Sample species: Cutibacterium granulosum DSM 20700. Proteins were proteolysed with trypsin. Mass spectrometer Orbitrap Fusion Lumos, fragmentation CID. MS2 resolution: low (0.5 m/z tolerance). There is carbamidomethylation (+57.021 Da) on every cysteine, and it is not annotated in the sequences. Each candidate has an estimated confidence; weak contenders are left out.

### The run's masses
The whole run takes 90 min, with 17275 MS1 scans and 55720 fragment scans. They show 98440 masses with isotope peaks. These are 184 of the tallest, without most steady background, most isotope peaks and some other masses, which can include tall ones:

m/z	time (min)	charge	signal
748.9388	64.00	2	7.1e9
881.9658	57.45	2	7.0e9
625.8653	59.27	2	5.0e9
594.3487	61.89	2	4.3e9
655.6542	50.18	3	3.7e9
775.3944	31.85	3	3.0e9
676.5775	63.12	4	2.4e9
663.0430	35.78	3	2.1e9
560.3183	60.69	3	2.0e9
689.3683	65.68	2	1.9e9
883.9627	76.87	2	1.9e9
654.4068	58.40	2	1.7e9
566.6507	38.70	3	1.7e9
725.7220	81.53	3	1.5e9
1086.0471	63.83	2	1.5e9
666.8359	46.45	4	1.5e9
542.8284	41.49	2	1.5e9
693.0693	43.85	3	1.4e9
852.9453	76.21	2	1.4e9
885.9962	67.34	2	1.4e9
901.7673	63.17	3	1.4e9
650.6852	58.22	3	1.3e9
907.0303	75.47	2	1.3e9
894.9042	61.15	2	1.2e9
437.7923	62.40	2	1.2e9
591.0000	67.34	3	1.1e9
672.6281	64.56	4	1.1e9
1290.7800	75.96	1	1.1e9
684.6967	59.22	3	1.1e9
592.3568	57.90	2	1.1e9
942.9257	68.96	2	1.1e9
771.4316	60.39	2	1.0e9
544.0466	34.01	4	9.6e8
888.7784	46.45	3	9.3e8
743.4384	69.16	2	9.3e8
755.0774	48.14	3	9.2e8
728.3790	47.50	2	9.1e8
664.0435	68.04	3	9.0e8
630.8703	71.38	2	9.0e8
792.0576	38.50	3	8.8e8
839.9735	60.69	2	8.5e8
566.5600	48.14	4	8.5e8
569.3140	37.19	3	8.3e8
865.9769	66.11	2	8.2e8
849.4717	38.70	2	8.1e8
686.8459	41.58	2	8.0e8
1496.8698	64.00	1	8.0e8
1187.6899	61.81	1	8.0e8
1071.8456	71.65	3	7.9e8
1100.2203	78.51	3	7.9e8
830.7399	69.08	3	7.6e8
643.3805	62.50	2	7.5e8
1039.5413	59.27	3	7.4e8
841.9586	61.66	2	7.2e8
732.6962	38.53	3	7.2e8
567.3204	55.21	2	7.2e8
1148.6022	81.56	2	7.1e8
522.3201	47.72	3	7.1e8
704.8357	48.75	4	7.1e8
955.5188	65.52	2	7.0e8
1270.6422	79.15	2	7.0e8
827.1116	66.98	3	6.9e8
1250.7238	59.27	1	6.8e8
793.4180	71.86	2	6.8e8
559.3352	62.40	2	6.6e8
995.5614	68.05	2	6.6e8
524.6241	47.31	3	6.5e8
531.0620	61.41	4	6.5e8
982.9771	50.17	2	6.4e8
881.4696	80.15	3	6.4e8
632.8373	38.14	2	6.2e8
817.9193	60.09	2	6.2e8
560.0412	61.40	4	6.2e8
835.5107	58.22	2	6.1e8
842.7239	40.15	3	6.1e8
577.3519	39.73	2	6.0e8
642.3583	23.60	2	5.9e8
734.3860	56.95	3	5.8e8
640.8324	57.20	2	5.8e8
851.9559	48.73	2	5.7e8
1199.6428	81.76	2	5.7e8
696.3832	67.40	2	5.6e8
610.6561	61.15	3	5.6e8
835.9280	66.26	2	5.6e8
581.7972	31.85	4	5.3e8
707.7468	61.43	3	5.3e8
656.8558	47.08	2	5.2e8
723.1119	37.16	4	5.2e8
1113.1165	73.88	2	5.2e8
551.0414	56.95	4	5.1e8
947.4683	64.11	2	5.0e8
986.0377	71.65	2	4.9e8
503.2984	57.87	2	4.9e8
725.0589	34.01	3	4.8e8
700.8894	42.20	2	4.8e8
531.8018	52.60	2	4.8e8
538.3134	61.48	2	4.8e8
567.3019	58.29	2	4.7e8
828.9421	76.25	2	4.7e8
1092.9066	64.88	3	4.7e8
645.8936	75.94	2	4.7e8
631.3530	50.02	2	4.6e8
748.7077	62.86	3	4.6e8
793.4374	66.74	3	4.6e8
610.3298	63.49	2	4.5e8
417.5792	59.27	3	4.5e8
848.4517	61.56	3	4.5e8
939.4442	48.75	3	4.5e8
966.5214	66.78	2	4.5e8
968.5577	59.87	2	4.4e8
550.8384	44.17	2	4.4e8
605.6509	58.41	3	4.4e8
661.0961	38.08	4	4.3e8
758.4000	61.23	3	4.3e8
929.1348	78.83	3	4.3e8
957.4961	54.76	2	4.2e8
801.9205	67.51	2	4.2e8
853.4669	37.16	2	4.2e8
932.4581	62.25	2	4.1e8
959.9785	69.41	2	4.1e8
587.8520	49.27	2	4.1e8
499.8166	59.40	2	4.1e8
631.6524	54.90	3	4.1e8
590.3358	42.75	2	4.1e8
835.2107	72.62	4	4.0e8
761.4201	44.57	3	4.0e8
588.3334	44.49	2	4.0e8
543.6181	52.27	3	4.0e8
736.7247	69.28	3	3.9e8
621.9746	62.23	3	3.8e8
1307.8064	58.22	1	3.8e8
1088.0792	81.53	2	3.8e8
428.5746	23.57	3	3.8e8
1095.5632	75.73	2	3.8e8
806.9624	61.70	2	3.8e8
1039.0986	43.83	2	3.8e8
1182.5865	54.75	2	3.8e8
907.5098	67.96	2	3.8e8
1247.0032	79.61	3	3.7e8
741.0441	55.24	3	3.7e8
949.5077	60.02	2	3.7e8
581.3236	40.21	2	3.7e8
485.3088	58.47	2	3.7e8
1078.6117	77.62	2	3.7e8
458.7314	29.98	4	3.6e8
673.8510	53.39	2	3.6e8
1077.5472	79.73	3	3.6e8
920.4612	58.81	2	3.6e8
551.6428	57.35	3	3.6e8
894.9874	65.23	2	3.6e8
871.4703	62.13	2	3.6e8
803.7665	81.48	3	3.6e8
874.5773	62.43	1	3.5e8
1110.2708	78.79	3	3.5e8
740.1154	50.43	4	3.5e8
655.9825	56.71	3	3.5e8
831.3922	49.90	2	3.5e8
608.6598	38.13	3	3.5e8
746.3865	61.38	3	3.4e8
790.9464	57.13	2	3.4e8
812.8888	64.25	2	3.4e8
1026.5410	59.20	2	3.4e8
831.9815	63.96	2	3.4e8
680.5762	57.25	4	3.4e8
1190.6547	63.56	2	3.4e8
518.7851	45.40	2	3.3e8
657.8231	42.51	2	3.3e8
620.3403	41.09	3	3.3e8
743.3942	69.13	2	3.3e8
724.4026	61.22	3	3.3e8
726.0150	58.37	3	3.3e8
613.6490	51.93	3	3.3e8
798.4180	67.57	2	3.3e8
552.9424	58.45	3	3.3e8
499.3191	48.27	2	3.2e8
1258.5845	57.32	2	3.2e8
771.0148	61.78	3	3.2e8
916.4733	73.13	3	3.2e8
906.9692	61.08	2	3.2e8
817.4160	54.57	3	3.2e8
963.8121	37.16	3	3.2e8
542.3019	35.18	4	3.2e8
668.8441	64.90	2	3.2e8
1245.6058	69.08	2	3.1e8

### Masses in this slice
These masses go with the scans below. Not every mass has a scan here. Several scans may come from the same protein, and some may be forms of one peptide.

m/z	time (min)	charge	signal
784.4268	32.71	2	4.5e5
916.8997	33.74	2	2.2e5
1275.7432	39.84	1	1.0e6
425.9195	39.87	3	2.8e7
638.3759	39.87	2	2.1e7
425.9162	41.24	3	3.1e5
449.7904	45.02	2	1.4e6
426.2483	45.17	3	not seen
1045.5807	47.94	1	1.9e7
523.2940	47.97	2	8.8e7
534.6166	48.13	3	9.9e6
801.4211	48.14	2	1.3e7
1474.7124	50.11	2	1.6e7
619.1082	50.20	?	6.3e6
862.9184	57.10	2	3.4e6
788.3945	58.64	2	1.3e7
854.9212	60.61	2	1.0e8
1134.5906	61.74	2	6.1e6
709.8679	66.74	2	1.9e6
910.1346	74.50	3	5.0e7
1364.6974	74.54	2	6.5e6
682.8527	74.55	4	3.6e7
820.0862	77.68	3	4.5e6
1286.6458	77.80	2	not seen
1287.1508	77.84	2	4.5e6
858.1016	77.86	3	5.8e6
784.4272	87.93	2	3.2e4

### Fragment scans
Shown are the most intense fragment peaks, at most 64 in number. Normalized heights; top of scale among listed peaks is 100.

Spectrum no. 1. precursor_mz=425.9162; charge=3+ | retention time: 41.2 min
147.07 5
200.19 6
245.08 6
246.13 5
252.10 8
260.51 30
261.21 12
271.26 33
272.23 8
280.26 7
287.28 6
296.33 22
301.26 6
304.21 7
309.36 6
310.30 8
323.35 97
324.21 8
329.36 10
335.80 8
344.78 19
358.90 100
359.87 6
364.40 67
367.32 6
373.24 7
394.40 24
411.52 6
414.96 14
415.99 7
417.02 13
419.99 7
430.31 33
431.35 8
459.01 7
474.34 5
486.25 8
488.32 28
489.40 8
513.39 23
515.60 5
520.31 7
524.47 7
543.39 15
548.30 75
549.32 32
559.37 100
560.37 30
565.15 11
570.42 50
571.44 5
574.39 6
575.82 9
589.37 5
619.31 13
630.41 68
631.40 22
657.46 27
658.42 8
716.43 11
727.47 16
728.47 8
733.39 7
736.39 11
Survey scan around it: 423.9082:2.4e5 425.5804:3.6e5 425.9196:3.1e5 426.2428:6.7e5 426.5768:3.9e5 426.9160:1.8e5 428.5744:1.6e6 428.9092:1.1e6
Proposed peptides:
* FRESVNLGIIK (probable, 90%)
Labelled peaks: 147.07 y1 +K | 373.24 y3 +II | 430.31 y4 +G | 543.39 y5 +L | 657.46 y6 +N | 329.36 y6^2 | 304.21 b2 +FR | 520.31 b4 +ES | 260.51 b4^2 | 619.31 b5 +V | 310.30 b5^2 | 733.39 b6 +N | 367.32 b6^2 | 414.96 b7-18^2 | 565.15 y10^2 or b10^2 | 431.35 y4 M+1 | 658.42 y6 M+1

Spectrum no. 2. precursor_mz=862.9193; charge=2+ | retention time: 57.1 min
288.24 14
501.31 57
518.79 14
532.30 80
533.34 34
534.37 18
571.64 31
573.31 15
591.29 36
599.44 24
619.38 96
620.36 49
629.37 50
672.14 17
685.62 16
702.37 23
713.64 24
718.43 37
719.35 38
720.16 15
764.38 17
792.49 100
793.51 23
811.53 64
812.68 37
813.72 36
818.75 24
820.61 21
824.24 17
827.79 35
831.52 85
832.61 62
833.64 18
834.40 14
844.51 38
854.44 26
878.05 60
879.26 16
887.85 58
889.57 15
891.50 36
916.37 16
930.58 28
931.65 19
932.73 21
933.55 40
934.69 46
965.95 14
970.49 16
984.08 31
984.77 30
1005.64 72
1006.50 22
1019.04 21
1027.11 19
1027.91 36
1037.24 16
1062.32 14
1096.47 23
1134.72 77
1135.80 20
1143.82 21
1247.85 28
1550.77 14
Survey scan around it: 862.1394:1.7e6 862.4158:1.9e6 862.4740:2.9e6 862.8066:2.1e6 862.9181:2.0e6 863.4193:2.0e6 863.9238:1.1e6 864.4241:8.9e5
Proposed peptides:
* M(+15.99)DSQLENVYQNVLR (secure, 99%)
Labelled peaks: 288.24 y2 +LR | 501.31 y4 +NV | 629.37 y5 +Q | 792.49 y6 +Y | 891.50 y7 +V | 1005.64 y8 +N | 1134.72 y9 +E | 1247.85 y10 +L | 591.29 b5 | 834.40 b7 +EN | 933.55 b8 +V | 1096.47 b9 +Y | 1550.77 b13 | 573.31 b5-18 | 702.37 b6-18 | 916.37 b8-17 | 793.51 y6 M+1 | 1006.50 y8 M+1 | 1135.80 y9 M+1

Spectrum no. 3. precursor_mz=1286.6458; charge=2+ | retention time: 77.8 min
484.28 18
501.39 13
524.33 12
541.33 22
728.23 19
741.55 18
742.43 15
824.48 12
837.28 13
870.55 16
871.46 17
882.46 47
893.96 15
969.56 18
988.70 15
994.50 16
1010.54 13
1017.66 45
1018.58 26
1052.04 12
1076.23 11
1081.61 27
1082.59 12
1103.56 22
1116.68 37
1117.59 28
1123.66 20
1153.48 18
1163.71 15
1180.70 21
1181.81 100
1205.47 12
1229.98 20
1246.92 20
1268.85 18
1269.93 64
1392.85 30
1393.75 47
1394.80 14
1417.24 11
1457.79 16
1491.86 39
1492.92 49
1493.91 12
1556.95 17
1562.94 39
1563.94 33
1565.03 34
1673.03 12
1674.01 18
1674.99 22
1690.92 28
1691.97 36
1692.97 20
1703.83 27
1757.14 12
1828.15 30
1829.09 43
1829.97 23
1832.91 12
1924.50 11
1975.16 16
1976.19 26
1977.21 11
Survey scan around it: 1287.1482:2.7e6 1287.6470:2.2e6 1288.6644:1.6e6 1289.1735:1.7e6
Proposed peptides:
* NPGEAEFHQAVFEVFESLGPVLR (secure, 99%)
Labelled peaks: 484.28 y4 | 541.33 y5 +G | 741.55 y7 +SL | 870.55 y8 +E | 1017.66 y9 +F | 1116.68 y10 +V | 1392.85 y12 +FE | 1491.86 y13 +V | 1562.94 y14 +A | 1690.92 y15 +Q | 1828.15 y16 +H | 1975.16 y17 +F | 1229.98 y22^2 | 882.46 b8 | 1010.54 b9 +Q | 1081.61 b10 +A | 1180.70 b11 +V | 524.33 y5-17 | 1673.03 y15-18 | 1674.01 y15-17 | 1018.58 y9 M+1 | 1082.59 b10 M+1 | 1117.59 y10 M+1 | 1563.94 y14 M+1 | 1691.97 y15 M+1

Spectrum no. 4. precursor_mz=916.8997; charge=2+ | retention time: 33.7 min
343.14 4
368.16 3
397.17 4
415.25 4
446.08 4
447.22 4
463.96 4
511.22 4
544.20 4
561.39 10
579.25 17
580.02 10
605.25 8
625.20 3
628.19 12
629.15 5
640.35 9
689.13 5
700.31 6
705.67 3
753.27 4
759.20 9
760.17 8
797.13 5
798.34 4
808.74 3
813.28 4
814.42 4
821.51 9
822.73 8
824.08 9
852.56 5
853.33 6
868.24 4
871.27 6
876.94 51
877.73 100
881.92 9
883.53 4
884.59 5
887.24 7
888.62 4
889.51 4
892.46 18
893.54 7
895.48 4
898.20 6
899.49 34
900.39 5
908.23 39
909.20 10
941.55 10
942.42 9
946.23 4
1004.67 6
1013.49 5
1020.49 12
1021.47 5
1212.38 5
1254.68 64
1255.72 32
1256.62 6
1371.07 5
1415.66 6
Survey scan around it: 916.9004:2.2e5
Proposed peptides:
* GGSDFDPHQASEGEIMR (secure, 99%)
Labelled peaks: 605.25 y5 | 821.51 y7 +SE | 892.46 y8 +A | 1020.49 y9 +Q | 1254.68 y11 +PH | 628.19 y11^2 | 759.20 y13^2 +FD | 888.62 y16^2 +GSD | 579.25 b6 | 813.28 b8 +PH | 941.55 b9 +Q | 908.23 precursor-18^2 | 893.54 y8 M+1 | 1021.47 y9 M+1 | 1255.72 y11 M+1

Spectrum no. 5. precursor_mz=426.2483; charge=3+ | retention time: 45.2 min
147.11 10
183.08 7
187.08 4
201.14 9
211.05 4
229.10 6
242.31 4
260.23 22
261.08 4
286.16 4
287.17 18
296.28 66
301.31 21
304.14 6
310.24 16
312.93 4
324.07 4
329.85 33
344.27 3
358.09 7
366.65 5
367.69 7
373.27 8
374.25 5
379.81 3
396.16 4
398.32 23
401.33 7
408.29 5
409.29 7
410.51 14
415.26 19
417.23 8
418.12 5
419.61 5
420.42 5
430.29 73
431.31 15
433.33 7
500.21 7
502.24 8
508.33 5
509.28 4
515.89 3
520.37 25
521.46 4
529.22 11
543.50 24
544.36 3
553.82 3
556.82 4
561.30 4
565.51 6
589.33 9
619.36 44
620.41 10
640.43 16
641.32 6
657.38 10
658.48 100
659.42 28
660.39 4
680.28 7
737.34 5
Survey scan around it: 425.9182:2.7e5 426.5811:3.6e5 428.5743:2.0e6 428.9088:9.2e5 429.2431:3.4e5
Compared with scan 1, the neutral mass is about 1.00 Da heavier. Recurring here: that scan's b5, b5^2, b6^2, y1, y3, y4, y5 and y6^2.
Proposed peptides:
* FRESVN(+0.98)LGIIK (secure, 99%)
Labelled peaks: 147.11 y1 +K | 260.23 y2 +I | 373.27 y3 +I | 430.29 y4 +G | 543.50 y5 +L | 658.48 y6 +N(+0.98) | 329.85 y6^2 | 565.51 y10^2 | 304.14 b2 +FR | 433.33 b3 +E | 520.37 b4 +S | 619.36 b5 +V | 310.24 b5^2 | 367.69 b6^2 +N(+0.98) | 286.16 b2-18 | 287.17 b2-17 | 502.24 b4-18 | 301.31 b5-18^2 | 415.26 b3-18 or b7-18^2 | 431.31 y4 M+1 | 521.46 b4 M+1 | 544.36 y5 M+1 | 620.41 b5 M+1 | 659.42 y6 M+1

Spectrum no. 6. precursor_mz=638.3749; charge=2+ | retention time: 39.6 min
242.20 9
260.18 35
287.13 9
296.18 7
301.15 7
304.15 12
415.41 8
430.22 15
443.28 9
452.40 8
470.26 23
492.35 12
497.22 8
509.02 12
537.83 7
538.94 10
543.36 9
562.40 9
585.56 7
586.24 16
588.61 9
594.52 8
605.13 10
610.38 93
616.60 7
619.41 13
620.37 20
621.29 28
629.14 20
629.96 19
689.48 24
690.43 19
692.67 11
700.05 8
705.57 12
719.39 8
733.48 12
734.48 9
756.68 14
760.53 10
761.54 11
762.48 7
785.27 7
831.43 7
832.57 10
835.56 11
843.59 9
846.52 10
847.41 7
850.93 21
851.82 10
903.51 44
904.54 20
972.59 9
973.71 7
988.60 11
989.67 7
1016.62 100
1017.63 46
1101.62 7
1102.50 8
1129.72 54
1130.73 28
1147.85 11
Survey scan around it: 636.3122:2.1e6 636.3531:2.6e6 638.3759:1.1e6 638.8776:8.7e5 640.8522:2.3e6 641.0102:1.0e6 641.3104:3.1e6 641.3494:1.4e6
Same neutral mass as scan 1, in a different charge state, but 2 min earlier. Recurring here: scan 1's b2, b5, b6, y4 and y5.
Proposed peptides:
* FRESVNLGIIK (secure, 99%)
Labelled peaks: 260.18 y2 +IK | 430.22 y4 +GI | 543.36 y5 +L | 756.68 y7 +VN | 843.59 y8 +S | 972.59 y9 +E | 304.15 b2 +FR | 619.41 b5 +ESV | 733.48 b6 +N | 846.52 b7 +L | 903.51 b8 +G | 1016.62 b9 +I | 509.02 b9^2 | 1129.72 b10 +I | 242.20 y2-18 | 287.13 b2-17 | 492.35 a4 | 1101.62 a10 | 847.41 b7 M+1 | 904.54 b8 M+1 | 973.71 y9 M+1 | 1017.63 b9 M+1 | 1130.73 b10 M+1

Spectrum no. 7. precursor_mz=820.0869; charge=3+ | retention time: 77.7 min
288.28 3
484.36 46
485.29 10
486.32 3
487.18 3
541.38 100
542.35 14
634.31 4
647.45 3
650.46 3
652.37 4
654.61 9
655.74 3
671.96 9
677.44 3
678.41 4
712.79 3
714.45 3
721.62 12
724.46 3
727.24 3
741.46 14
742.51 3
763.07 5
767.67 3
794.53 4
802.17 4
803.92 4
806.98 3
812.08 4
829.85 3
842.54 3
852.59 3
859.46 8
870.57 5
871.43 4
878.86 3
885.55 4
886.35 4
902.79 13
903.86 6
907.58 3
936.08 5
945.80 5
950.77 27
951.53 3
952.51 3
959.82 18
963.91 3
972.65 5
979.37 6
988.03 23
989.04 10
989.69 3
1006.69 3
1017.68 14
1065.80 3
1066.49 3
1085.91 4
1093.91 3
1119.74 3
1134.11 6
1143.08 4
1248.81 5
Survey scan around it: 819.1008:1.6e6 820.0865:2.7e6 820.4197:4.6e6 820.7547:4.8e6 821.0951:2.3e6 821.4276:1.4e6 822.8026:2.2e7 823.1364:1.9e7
Against scan 3, this peptide measures about 114.04 Da lighter. Shared peaks include scan 3's y5, y7, y8 and y9. Moved by the same mass: scan 3's b11 to 1066.49 (b10 here).
Proposed peptides:
* PGEAEFHQAVFEVFESLGPVLR (probable, 90%)
Labelled peaks: 288.28 y2 +LR | 541.38 y5 +GPV | 654.61 y6 +L | 741.46 y7 +S | 870.57 y8 +E | 1017.68 y9 +F | 1066.49 b10 | 671.96 b12^2 +FE | 721.62 b13^2 +V | 859.46 b15^2 +FE | 902.79 b16^2 +S | 959.82 b17^2 +L | 852.59 y8-18 | 950.77 b17-18^2 | 484.36 y4 or b5 | 988.03 b18^2 or y17^2 | 542.35 y5 M+1 | 655.74 y6 M+1 | 742.51 y7 M+1 | 871.43 y8 M+1

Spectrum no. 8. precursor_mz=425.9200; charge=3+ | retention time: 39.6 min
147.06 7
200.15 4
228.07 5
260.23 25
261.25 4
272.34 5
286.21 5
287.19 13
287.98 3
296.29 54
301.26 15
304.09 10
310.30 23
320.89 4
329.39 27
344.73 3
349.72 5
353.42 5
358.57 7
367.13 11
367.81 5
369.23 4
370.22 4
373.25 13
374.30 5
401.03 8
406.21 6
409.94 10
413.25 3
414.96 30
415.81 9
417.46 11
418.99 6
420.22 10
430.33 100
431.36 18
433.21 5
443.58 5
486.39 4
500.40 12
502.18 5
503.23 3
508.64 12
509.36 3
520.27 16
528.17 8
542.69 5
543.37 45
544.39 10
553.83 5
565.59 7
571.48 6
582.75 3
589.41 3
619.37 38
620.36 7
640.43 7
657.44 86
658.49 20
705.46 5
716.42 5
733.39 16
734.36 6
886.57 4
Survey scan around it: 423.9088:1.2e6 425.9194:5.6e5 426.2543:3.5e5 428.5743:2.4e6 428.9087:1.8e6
The same neutral mass as scan 6, at another charge and at about the same time. The peaks in common include scan 6's b2, b5, b6, b9^2, y2, y4 and y5.
Proposed peptides:
* FRESVNLGIIK (secure, 99%)
Labelled peaks: 147.06 y1 +K | 260.23 y2 +I | 373.25 y3 +I | 430.33 y4 +G | 543.37 y5 +L | 272.34 y5^2 | 657.44 y6 +N | 329.39 y6^2 | 304.09 b2 +FR | 433.21 b3 +E | 520.27 b4 +S | 619.37 b5 +V | 310.30 b5^2 | 733.39 b6 +N | 367.13 b6^2 | 508.64 b9^2 +LGI | 640.43 y6-17 | 286.21 b2-18 | 287.19 b2-17 | 301.26 b5-18^2 | 414.96 b7-18^2 | 420.22 precursor-18^3 | 374.30 y3 M+1 | 431.36 y4 M+1 | 544.39 y5 M+1 | 620.36 b5 M+1 | 658.49 y6 M+1 | 734.36 b6 M+1

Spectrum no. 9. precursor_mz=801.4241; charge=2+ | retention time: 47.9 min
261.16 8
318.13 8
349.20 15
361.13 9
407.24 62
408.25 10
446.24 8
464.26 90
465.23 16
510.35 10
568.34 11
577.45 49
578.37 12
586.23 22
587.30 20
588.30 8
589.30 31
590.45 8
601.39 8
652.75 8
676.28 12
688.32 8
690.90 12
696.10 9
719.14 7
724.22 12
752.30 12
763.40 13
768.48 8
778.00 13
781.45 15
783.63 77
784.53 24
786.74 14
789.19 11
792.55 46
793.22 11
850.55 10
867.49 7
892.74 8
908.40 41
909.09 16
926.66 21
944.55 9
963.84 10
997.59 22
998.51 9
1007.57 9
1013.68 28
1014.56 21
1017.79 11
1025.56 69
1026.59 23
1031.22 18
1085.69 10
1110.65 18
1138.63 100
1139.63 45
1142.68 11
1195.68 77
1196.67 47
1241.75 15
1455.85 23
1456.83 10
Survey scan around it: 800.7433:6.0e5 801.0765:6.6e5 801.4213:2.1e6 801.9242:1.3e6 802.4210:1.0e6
Proposed peptides:
* GFRVEYSSVLGPYK (secure, 99%)
Labelled peaks: 407.24 y3 +PYK | 464.26 y4 +G | 577.45 y5 +L | 676.28 y6 +V | 763.40 y7 +S | 850.55 y8 +S | 1013.68 y9 +Y | 1142.68 y10 +E | 1241.75 y11 +V | 361.13 b3 +GFR | 589.30 b5 +VE | 752.30 b6 +Y | 926.66 b8 +SS | 1025.56 b9 +V | 1138.63 b10 +L | 1195.68 b11 +G | 1455.85 b13 +PY | 446.24 y4-18 | 908.40 b8-18 | 1007.57 b9-18 | 997.59 a9 | 1110.65 a10 | 792.55 precursor-18^2 | 408.25 y3 M+1 | 465.23 y4 M+1 | 578.37 y5 M+1 | 590.45 b5 M+1 | 1014.56 y9 M+1 | 1026.59 b9 M+1 | 1139.63 b10 M+1 | 1196.67 b11 M+1 | 1456.83 b13 M+1

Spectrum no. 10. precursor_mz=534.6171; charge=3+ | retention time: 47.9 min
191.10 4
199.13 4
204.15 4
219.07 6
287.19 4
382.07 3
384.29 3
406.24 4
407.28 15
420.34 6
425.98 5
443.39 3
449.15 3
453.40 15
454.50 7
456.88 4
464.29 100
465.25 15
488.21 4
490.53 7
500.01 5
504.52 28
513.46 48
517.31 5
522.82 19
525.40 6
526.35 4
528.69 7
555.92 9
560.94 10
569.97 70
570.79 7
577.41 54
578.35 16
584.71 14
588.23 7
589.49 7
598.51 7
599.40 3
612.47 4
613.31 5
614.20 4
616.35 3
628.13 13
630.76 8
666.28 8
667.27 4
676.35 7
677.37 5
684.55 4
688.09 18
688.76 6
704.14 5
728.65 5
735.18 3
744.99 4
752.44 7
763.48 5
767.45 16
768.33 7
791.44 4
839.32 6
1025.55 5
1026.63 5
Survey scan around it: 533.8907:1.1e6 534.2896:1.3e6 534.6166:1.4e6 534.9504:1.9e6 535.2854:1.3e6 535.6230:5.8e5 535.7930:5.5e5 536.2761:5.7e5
The same neutral mass as scan 9, at another charge and at about the same time. The peaks in common include scan 9's b6, b9, y3, y4, y5, y6 and y7.
Proposed peptides:
* GFRVEYSSVLGPYK (secure, 99%)
Labelled peaks: 407.28 y3 +PYK | 464.29 y4 +G | 577.41 y5 +L | 676.35 y6 +V | 763.48 y7 +S | 425.98 y8^2 +S | 752.44 b6 | 420.34 b7^2 +S | 1025.55 b9 +SV | 513.46 b9^2 | 569.97 b10^2 +L | 598.51 b11^2 +G | 504.52 b9-18^2 | 560.94 b10-18^2 | 465.25 y4 M+1 | 578.35 y5 M+1

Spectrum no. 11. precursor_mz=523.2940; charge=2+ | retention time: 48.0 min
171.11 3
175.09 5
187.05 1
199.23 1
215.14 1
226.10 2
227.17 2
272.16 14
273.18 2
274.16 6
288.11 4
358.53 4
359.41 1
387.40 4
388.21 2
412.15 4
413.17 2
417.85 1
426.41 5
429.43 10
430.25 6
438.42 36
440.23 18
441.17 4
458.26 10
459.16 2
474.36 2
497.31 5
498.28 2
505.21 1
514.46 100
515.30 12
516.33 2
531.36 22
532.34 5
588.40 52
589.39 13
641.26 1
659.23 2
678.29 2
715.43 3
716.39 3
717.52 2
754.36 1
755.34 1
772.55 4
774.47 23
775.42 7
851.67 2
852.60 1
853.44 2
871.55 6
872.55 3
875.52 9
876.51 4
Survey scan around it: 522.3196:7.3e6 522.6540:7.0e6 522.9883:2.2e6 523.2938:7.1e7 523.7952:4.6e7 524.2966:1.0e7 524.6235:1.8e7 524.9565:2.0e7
Proposed peptides:
* GLTWGGSLVR (secure, 99%)
Labelled peaks: 175.09 y1 +R | 274.16 y2 +V | 387.40 y3 +L | 474.36 y4 +S | 531.36 y5 +G | 588.40 y6 +G | 774.47 y7 +W | 875.52 y8 +T | 438.42 y8^2 | 171.11 b2 +GL | 272.16 b3 +T | 458.26 b4 +W | 772.55 b8 | 871.55 b9 +V | 429.43 y8-18^2 | 440.23 b4-18 | 497.31 b5-18 | 853.44 b9-18 | 514.46 precursor-18^2 | 388.21 y3 M+1 | 441.17 b4-18 M+1 | 459.16 b4 M+1 | 498.28 b5-18 M+1 | 532.34 y5 M+1 | 589.39 y6 M+1 | 775.42 y7 M+1 | 872.55 b9 M+1 | 876.51 y8 M+1

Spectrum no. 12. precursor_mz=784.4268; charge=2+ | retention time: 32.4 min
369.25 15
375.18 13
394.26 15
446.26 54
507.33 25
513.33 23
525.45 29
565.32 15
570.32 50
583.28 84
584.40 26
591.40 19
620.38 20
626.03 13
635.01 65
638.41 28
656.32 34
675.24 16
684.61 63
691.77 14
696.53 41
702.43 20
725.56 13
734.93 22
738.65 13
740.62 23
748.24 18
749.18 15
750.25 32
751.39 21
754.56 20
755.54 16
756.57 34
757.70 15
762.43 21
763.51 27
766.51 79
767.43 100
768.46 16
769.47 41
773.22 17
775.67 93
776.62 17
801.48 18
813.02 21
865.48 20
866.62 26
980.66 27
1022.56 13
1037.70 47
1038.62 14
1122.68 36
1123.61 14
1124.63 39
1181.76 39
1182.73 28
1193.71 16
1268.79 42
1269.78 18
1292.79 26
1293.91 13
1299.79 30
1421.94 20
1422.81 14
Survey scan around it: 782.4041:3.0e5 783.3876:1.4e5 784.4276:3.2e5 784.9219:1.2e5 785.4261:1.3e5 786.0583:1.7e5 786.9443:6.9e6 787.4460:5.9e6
Proposed peptides:
* VTVSGSGNVAIHAVEK (secure, 99%)
Labelled peaks: 375.18 y3 +VEK | 446.26 y4 +A | 583.28 y5 +H | 696.53 y6 +I | 767.43 y7 +A | 866.62 y8 +V | 980.66 y9 +N | 1037.70 y10 +G | 1124.63 y11 +S | 1181.76 y12 +G | 591.40 y12^2 | 1268.79 y13 +S | 635.01 y13^2 | 684.61 y14^2 +V | 734.93 y15^2 +T | 702.43 b8 | 801.48 b9 +V | 1122.68 b12 +AIH | 1193.71 b13 +A | 1292.79 b14 +V | 1421.94 b15 +E | 369.25 b4-18 | 513.33 b6-18 | 570.32 b7-18 | 775.67 precursor-18^2 | 584.40 y5 M+1 | 768.46 y7 M+1 | 1038.62 y10 M+1 | 1123.61 b12 M+1 | 1182.73 y12 M+1 | 1269.78 y13 M+1 | 1293.91 b14 M+1 | 1422.81 b15 M+1

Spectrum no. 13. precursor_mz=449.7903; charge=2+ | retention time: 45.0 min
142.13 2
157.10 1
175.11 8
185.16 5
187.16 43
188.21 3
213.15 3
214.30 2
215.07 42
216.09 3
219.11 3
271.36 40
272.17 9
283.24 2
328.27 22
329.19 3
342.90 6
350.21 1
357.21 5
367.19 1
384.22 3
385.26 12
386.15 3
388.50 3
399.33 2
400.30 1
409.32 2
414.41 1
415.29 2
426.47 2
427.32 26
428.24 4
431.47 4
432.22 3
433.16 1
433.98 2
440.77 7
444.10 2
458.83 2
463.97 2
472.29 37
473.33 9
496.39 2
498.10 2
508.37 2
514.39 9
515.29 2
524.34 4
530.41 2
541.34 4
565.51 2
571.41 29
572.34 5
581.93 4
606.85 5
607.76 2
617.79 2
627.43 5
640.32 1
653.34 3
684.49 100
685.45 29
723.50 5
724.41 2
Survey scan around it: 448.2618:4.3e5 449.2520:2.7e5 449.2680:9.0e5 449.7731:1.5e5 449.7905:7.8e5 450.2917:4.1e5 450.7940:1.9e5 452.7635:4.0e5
Proposed peptides:
* TILVSLPR (secure, 99%)
Labelled peaks: 175.11 y1 +R | 272.17 y2 +P | 385.26 y3 +L | 472.29 y4 +S | 571.41 y5 +V | 684.49 y6 +L | 215.07 b2 +TI | 328.27 b3 +L | 427.32 b4 +V | 514.39 b5 +S | 627.43 b6 +L | 409.32 b4-18 | 496.39 b5-18 | 187.16 a2 | 386.15 y3 M+1 | 428.24 b4 M+1 | 473.33 y4 M+1 | 515.29 b5 M+1 | 572.34 y5 M+1 | 685.45 y6 M+1

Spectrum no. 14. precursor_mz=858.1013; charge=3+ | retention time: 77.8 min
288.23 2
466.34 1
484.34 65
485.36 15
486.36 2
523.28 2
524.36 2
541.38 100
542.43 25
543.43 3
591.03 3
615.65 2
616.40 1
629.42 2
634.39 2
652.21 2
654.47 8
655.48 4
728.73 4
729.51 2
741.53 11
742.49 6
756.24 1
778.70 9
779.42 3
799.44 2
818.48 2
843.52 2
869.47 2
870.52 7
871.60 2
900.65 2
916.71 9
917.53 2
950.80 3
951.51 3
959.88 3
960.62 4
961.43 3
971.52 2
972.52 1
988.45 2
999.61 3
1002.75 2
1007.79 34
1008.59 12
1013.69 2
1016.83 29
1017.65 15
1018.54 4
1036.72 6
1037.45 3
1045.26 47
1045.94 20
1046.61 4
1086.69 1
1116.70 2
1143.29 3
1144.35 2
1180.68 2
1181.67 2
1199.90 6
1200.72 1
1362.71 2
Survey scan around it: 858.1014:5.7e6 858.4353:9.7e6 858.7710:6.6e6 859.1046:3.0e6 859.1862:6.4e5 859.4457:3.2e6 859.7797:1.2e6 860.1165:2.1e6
The same neutral mass as scan 3, at another charge and at about the same time. The peaks in common include scan 3's y4, y5, y7, y8 and y9.
Proposed peptides:
* NPGEAEFHQAVFEVFESLGPVLR (secure, 99%)
Labelled peaks: 484.34 y4 | 541.38 y5 +G | 654.47 y6 +L | 741.53 y7 +S | 870.52 y8 +E | 1017.65 y9 +F | 591.03 b11^2 | 728.73 b13^2 +FE | 778.70 b14^2 +V | 916.71 b16^2 +FE | 959.88 b17^2 +S | 1016.83 b18^2 +L | 1045.26 b19^2 +G | 1143.29 b21^2 +PV | 1199.90 b22^2 +L | 999.61 y9-18 | 1007.79 b18-18^2 | 485.36 y4 M+1 | 542.43 y5 M+1 | 742.49 y7 M+1 | 871.60 y8 M+1 | 1018.54 y9 M+1

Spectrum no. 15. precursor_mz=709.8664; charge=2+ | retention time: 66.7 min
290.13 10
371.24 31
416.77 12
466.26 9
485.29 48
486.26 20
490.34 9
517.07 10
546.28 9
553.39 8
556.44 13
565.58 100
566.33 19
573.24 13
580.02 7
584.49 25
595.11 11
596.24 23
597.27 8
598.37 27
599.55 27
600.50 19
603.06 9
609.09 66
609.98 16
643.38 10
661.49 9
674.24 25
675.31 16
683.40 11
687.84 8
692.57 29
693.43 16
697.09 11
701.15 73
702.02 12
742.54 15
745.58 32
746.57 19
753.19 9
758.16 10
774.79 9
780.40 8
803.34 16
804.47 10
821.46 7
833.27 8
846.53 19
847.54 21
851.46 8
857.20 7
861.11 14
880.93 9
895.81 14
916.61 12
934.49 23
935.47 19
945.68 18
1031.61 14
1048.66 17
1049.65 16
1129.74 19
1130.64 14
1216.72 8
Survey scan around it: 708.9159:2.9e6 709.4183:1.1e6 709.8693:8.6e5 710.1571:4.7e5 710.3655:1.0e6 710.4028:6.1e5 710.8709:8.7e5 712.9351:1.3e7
Proposed peptides:
* AMSPWTFINPVR (secure, 99%)
Labelled peaks: 371.24 y3 +PVR | 485.29 y4 +N | 598.37 y5 +I | 745.58 y6 +F | 846.53 y7 +T | 517.07 y8^2 +W | 1129.74 y9 +P | 565.58 y9^2 | 1216.72 y10 +S | 609.09 y10^2 | 290.13 b3 +AMS | 573.24 b5 +PW | 674.24 b6 +T | 821.46 b7 +F | 934.49 b8 +I | 1048.66 b9 +N | 803.34 b7-18 | 701.15 precursor-18^2 | 486.26 y4 M+1 | 746.57 y6 M+1 | 804.47 b7-18 M+1 | 1130.64 y9 M+1

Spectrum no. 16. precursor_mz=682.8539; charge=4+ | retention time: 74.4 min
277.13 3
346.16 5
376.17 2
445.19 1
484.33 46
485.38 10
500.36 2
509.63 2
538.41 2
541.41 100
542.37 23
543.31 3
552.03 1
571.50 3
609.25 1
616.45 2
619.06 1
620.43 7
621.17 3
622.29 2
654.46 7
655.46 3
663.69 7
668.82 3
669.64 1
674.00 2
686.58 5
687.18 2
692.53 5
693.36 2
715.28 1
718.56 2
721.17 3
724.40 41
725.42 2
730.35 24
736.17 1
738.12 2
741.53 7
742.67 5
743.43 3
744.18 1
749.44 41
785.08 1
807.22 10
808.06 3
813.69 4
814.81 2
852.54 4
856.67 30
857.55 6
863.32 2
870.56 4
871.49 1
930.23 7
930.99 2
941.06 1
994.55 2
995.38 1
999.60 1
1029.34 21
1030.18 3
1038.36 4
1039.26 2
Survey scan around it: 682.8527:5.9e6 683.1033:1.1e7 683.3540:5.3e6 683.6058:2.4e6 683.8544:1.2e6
Against scan 14, the neutral mass is about 156.10 Da heavier. Recurring here: scan 14's y4, y5, y6, y7 and y8. Moved by the same mass, divided by the ion's charge: that scan's b11^2 to 668.82 (b12^2 here), b13^2 to 807.22 (b14^2 here), b14^2 to 856.67 (b15^2 here).
Proposed peptides:
* RNPGEAEFHQAVFEVFESLGPVLR (secure, 99%)
Labelled peaks: 484.33 y4 | 541.41 y5 +G | 654.46 y6 +L | 741.53 y7 +S | 870.56 y8 +E | 668.82 b12^2 | 807.22 b14^2 +FE | 856.67 b15^2 +V | 930.23 b16^2 +F | 730.35 b19^3 +ESL | 749.44 b20^3 +G | 852.54 y8-18 | 1029.34 b18-18^2 or b18-17^2 | 485.38 y4 M+1 | 542.37 y5 M+1 | 655.46 y6 M+1 | 871.49 y8 M+1

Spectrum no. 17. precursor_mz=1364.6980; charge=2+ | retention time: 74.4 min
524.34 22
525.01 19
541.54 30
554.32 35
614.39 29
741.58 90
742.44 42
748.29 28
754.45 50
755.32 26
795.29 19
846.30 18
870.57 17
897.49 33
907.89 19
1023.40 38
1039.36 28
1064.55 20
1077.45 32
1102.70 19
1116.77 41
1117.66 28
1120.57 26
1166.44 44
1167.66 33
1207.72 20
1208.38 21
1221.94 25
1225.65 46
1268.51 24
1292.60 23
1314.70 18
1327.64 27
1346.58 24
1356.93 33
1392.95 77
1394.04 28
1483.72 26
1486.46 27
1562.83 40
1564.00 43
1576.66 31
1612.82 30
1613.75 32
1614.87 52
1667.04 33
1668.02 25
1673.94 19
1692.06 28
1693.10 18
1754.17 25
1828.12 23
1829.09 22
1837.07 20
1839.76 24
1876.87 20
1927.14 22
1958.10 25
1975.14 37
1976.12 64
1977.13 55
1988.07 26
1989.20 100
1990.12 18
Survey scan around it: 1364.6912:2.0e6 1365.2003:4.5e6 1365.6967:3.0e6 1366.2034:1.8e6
Same neutral mass as scan 16, at another charge and at about the same time. The peaks in common include that scan's y5, y7 and y8.
Proposed peptides:
* RNPGEAEFHQAVFEVFESLGPVLR (probable, 90%)
Labelled peaks: 541.54 y5 | 741.58 y7 +SL | 870.57 y8 +E | 1116.77 y10 +VF | 1392.95 y12 +FE | 1562.83 y14 +AV | 846.30 y15^2 +Q | 1828.12 y16 +H | 1975.14 y17 +F | 554.32 b5 | 754.45 b7 +AE | 1483.72 b13 | 1612.82 b14 +E | 1988.07 b17 +VFE | 524.34 y5-17 | 1673.94 y15-17 | 1958.10 y17-17 | 742.44 y7 M+1 | 755.32 b7 M+1 | 1117.66 y10 M+1 | 1394.04 y12 M+1 | 1564.00 y14 M+1 | 1613.75 b14 M+1 | 1829.09 y16 M+1

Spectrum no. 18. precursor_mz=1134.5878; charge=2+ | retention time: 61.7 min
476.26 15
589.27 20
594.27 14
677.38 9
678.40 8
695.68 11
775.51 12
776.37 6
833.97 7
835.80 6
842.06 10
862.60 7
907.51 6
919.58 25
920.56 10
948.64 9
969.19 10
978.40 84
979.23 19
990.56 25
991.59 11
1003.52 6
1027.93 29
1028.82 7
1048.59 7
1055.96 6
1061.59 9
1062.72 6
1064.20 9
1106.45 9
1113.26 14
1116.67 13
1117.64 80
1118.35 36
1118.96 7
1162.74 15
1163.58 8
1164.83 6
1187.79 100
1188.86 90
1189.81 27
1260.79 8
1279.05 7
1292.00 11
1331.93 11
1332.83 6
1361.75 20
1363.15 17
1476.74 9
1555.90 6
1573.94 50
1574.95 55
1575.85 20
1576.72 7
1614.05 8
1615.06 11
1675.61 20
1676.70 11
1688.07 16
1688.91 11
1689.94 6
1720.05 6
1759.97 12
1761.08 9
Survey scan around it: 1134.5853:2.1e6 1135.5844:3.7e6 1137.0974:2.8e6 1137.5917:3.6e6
Proposed peptides:
* LTVPVANPDAQTAAGSSVLWDR (secure, 99%)
Labelled peaks: 476.26 y3 +WDR | 589.27 y4 +L | 862.60 y7 +SSV | 919.58 y8 +G | 990.56 y9 +A | 1061.59 y10 +A | 1162.74 y11 +T | 1361.75 y13 +AQ | 1476.74 y14 +D | 1573.94 y15 +P | 1688.07 y16 +N | 1027.93 y20^2 | 695.68 b7 | 907.51 b9 +PD | 1106.45 b11 +AQ | 1555.90 y15-18 | 969.19 y19-18^2 | 677.38 b7-18 | 1260.79 b13-18 | 775.51 y6 or b8-17 | 978.40 y19^2 or b10 | 920.56 y8 M+1 | 991.59 y9 M+1 | 1062.72 y10 M+1 | 1163.58 y11 M+1 | 1574.95 y15 M+1 | 1688.91 y16 M+1

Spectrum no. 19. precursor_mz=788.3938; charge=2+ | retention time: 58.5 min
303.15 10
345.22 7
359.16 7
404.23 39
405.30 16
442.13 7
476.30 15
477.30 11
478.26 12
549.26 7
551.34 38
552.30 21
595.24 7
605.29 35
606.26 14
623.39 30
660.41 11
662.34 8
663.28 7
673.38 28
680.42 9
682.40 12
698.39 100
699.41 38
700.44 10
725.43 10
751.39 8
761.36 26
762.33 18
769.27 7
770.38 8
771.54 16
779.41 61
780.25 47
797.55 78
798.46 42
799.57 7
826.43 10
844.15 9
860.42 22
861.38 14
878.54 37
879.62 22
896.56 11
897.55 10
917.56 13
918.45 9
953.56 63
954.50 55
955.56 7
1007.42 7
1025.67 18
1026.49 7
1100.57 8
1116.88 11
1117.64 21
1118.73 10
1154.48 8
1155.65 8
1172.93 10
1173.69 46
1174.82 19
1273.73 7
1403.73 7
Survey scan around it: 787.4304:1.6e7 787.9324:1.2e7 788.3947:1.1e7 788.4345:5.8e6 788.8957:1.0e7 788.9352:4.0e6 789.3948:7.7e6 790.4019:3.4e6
Proposed peptides:
* TEATGYGVVFFTQR (secure, 99%)
Labelled peaks: 303.15 y2 +QR | 404.23 y3 +T | 551.34 y4 +F | 698.39 y5 +F | 797.55 y6 +V | 896.56 y7 +V | 953.56 y8 +G | 1173.69 y10 +GY | 673.38 y12^2 +AT | 623.39 b6 | 878.54 b9 +GVV | 1025.67 b10 +F | 1273.73 b12 +FT | 442.13 b5-18 | 605.29 b6-18 | 662.34 b7-18 | 761.36 b8-18 | 860.42 b9-18 | 1007.42 b10-18 | 595.24 a6 | 751.39 a8 | 680.42 b7 or y5-18 | 606.26 b6-18 M+1 | 699.41 y5 M+1 | 798.46 y6 M+1 | 861.38 b9-18 M+1 | 879.62 b9 M+1 | 1026.49 b10 M+1 | 1174.82 y10 M+1

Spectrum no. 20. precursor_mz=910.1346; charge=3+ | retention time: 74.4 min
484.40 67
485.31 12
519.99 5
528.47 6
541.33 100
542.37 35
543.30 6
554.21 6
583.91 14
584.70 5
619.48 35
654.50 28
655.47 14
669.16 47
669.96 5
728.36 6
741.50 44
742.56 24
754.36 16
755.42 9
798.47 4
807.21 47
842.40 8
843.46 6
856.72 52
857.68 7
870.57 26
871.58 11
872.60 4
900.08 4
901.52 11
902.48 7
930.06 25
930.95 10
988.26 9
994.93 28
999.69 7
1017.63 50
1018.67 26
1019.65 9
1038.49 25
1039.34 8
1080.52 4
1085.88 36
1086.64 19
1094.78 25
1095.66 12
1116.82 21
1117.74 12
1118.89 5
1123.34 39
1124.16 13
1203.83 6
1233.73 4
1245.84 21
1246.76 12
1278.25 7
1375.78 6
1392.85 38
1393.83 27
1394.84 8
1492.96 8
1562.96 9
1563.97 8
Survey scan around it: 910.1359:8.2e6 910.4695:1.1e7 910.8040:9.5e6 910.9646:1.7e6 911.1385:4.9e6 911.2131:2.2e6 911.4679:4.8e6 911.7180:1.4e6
Same neutral mass as scan 17, in a different charge state and at about the same time. Shared peaks include that scan's b5, b7, y5, y7, y8, y10, y12 and y14.
Proposed peptides:
* RNPGEAEFHQAVFEVFESLGPVLR (secure, 99%)
Labelled peaks: 484.40 y4 | 541.33 y5 +G | 654.50 y6 +L | 741.50 y7 +S | 870.57 y8 +E | 1017.63 y9 +F | 1116.82 y10 +V | 1245.84 y11 +E | 1392.85 y12 +F | 1562.96 y14 +AV | 988.26 y17^2 +FHQ | 554.21 b5 | 754.36 b7 +AE | 901.52 b8 +F | 1038.49 b9 +H | 519.99 b9^2 | 583.91 b10^2 +Q | 619.48 b11^2 +A | 669.16 b12^2 +V | 807.21 b14^2 +FE | 856.72 b15^2 +V | 930.06 b16^2 +F | 994.93 b17^2 +E | 1094.78 b19^2 +SL | 1123.34 b20^2 +G | 999.69 y9-18 | 1375.78 y12-17 | 485.31 y4 M+1 | 542.37 y5 M+1 | 655.47 y6 M+1 | 755.42 b7 M+1 | 871.58 y8 M+1 | 902.48 b8 M+1 | 1018.67 y9 M+1 | 1039.34 b9 M+1 | 1117.74 y10 M+1 | 1246.76 y11 M+1 | 1393.83 y12 M+1 | 1563.97 y14 M+1

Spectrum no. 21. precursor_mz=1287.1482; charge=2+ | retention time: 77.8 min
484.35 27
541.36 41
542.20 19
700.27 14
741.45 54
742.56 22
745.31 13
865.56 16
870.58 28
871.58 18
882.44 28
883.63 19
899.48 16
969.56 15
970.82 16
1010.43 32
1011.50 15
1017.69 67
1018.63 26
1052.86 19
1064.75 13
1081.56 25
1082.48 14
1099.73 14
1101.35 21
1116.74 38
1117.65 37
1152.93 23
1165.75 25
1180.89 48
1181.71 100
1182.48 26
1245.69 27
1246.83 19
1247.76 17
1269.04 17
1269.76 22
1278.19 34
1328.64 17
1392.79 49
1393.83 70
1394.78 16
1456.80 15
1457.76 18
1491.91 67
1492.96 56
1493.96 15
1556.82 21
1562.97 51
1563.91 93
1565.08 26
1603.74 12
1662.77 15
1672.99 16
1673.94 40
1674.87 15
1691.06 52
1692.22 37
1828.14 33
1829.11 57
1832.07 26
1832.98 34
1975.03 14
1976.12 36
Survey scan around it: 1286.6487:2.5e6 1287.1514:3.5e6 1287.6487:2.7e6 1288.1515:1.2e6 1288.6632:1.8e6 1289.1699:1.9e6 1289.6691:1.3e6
Proposed peptides:
* NPGEAEFHQAVFEVFESLGPVLR at M+1 (uncertain, 40%)
* N(+0.98)PGEAEFHQAVFEVFESLGPVLR (outside chance, 35%)
* NPGEAEFHQ(+0.98)AVFEVFESLGPVLR (outside chance, 20%)
The 1 Da shift has two readings: isotope or deamidation.
Labelled peaks (top candidate): 484.35 y4 | 541.36 y5 +G | 741.45 y7 +SL | 870.58 y8 +E | 1017.69 y9 +F | 1116.74 y10 +V | 1245.69 y11 +E | 1392.79 y12 +F | 1491.91 y13 +V | 1562.97 y14 +A | 1691.06 y15 +Q | 1828.14 y16 +H | 1975.03 y17 +F | 1052.86 y18^2 +E | 1152.93 y20^2 +EA | 745.31 b7 | 882.44 b8 +H | 1010.43 b9 +Q | 1081.56 b10 +A | 1456.80 b13 +VFE | 1099.73 y10-17 | 1672.99 y15-18 | 1673.94 y15-17 | 865.56 b8-17 | 542.20 y5 M+1 | 742.56 y7 M+1 | 871.58 y8 M+1 | 883.63 b8 M+1 | 1011.50 b9 M+1 | 1018.63 y9 M+1 | 1082.48 b10 M+1 | 1246.83 y11 M+1 | 1492.96 y13 M+1 | 1674.87 y15-17 M+1 | 1692.22 y15 M+1

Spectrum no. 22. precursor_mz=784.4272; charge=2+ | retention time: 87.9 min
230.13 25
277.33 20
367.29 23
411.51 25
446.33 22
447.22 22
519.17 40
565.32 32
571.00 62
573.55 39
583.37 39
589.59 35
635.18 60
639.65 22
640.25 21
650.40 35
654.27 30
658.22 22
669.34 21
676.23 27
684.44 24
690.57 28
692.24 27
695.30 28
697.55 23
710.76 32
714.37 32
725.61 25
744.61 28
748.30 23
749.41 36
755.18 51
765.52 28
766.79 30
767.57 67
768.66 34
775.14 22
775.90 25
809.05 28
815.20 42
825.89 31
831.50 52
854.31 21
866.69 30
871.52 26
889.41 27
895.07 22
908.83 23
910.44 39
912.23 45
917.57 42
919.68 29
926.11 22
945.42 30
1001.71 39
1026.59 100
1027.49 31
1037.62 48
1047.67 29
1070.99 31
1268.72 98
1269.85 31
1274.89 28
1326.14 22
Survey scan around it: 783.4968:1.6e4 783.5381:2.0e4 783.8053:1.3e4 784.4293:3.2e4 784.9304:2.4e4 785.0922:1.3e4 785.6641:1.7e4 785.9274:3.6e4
Same precursor as scan 12, but 56 min later. Shared peaks include that scan's y4, y5, y7, y8, y10, y13 and y13^2.
Proposed peptides:
* VTVSGSGNVAIHAVEK (probable, 90%)
Labelled peaks: 446.33 y4 | 583.37 y5 +H | 767.57 y7 +AI | 866.69 y8 +V | 1037.62 y10 +GN | 1268.72 y13 +SGS | 635.18 y13^2 | 684.44 b8-18 or y14^2 | 768.66 y7 M+1 | 1269.85 y13 M+1

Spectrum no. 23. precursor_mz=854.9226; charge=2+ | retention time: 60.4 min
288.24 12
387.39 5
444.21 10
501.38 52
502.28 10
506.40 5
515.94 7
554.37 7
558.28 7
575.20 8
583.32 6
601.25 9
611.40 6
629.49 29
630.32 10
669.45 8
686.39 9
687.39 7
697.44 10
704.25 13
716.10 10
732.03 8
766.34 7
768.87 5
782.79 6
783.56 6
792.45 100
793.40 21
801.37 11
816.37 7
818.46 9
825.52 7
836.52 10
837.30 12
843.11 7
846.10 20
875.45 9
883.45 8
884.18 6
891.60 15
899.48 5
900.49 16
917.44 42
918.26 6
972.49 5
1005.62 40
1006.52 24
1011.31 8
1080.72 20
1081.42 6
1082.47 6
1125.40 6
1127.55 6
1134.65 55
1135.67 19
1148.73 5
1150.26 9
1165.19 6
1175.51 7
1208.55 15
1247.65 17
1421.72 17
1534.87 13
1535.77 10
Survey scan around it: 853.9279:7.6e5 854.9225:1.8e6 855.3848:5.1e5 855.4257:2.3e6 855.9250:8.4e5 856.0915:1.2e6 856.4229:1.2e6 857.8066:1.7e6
Against scan 2, the neutral mass is about 15.99 Da lighter. Recurring here: scan 2's y2, y4, y5, y6, y7, y8, y9 and y10. Shifted by that mass: scan 2's b5 to 575.20, b7 to 818.46, b8 to 917.44, b13 to 1534.87.
Proposed peptides:
* MDSQLENVYQNVLR (secure, 99%)
Labelled peaks: 288.24 y2 +LR | 387.39 y3 +V | 501.38 y4 +N | 629.49 y5 +Q | 792.45 y6 +Y | 891.60 y7 +V | 1005.62 y8 +N | 1134.65 y9 +E | 1247.65 y10 +L | 732.03 y12^2 +SQ | 575.20 b5 | 704.25 b6 +E | 818.46 b7 +N | 917.44 b8 +V | 1208.55 b10 +YQ | 1421.72 b12 +NV | 1534.87 b13 +L | 611.40 y5-18 | 444.21 b4-18 | 558.28 b5-17 | 686.39 b6-18 | 801.37 b7-17 | 899.48 b8-18 | 900.49 b8-17 | 846.10 precursor-18^2 | 502.28 y4 M+1 | 630.32 y5 M+1 | 793.40 y6 M+1 | 918.26 b8 M+1 | 1006.52 y8 M+1 | 1135.67 y9 M+1 | 1535.77 b13 M+1

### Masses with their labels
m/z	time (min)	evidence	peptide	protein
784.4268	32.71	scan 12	VTVSGSGNVAIHAVEK	Glutamate dehydrogenase (U1GB31)
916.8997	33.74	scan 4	GGSDFDPHQASEGEIMR	Glutamate dehydrogenase (U1GB31)
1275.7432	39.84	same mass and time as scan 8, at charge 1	FRESVNLGIIK	Glutamate dehydrogenase (U1GB31)
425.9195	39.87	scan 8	FRESVNLGIIK	Glutamate dehydrogenase (U1GB31)
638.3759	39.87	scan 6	FRESVNLGIIK	Glutamate dehydrogenase (U1GB31)
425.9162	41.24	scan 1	FRESVNLGIIK	Glutamate dehydrogenase (U1GB31)
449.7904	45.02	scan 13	TILVSLPR	Cell envelope-related transcriptional attenuator (U1GGK9)
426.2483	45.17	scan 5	FRESVN(+0.98)LGIIK	Glutamate dehydrogenase (U1GB31)
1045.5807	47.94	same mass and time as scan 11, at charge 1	GLTWGGSLVR	Glutamate dehydrogenase (U1GB31)
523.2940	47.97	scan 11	GLTWGGSLVR	Glutamate dehydrogenase (U1GB31)
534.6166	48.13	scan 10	GFRVEYSSVLGPYK	Glutamate dehydrogenase (U1GB31)
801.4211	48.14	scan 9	GFRVEYSSVLGPYK	Glutamate dehydrogenase (U1GB31)
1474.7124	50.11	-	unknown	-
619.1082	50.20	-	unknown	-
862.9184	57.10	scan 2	M(+15.99)DSQLENVYQNVLR	Glutamate dehydrogenase (U1GB31)
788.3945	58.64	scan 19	TEATGYGVVFFTQR	Glutamate dehydrogenase (U1GB31)
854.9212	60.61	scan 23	MDSQLENVYQNVLR	Glutamate dehydrogenase (U1GB31)
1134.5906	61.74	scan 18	LTVPVANPDAQTAAGSSVLWDR	Cell envelope-related transcriptional attenuator (U1GGK9)
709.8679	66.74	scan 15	AMSPWTFINPVR	Cell envelope-related transcriptional attenuator (U1GGK9)
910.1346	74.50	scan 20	RNPGEAEFHQAVFEVFESLGPVLR	Glutamate dehydrogenase (U1GB31)
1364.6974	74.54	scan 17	RNPGEAEFHQAVFEVFESLGPVLR	Glutamate dehydrogenase (U1GB31)
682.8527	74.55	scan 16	RNPGEAEFHQAVFEVFESLGPVLR	Glutamate dehydrogenase (U1GB31)
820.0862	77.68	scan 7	PGEAEFHQAVFEVFESLGPVLR	Glutamate dehydrogenase (U1GB31)
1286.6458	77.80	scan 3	NPGEAEFHQAVFEVFESLGPVLR	Glutamate dehydrogenase (U1GB31)
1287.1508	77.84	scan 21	NPGEAEFHQAVFEVFESLGPVLR at M+1 (uncertain)	Glutamate dehydrogenase (U1GB31)
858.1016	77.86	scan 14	NPGEAEFHQAVFEVFESLGPVLR	Glutamate dehydrogenase (U1GB31)
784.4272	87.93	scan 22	VTVSGSGNVAIHAVEK	Glutamate dehydrogenase (U1GB31)

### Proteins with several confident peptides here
- Scans 1, 2, 3, 4, 5, 6, 7, 8, 9, 10, 11, 12, 14, 16, 17, 19, 20, 21, 22 and 23: 10 peptides of Glutamate dehydrogenase (H641_08250, U1GB31). These scans cover residues 1-38, 77-90, 95-105, 127-143, 197-220 and 234-249 of its 445 residues.
- Scans 13, 15 and 18: 3 peptides of Cell envelope-related transcriptional attenuator (H641_06940, U1GGK9). These scans cover residues 233-240, 360-371 and 412-433 of its 455 residues.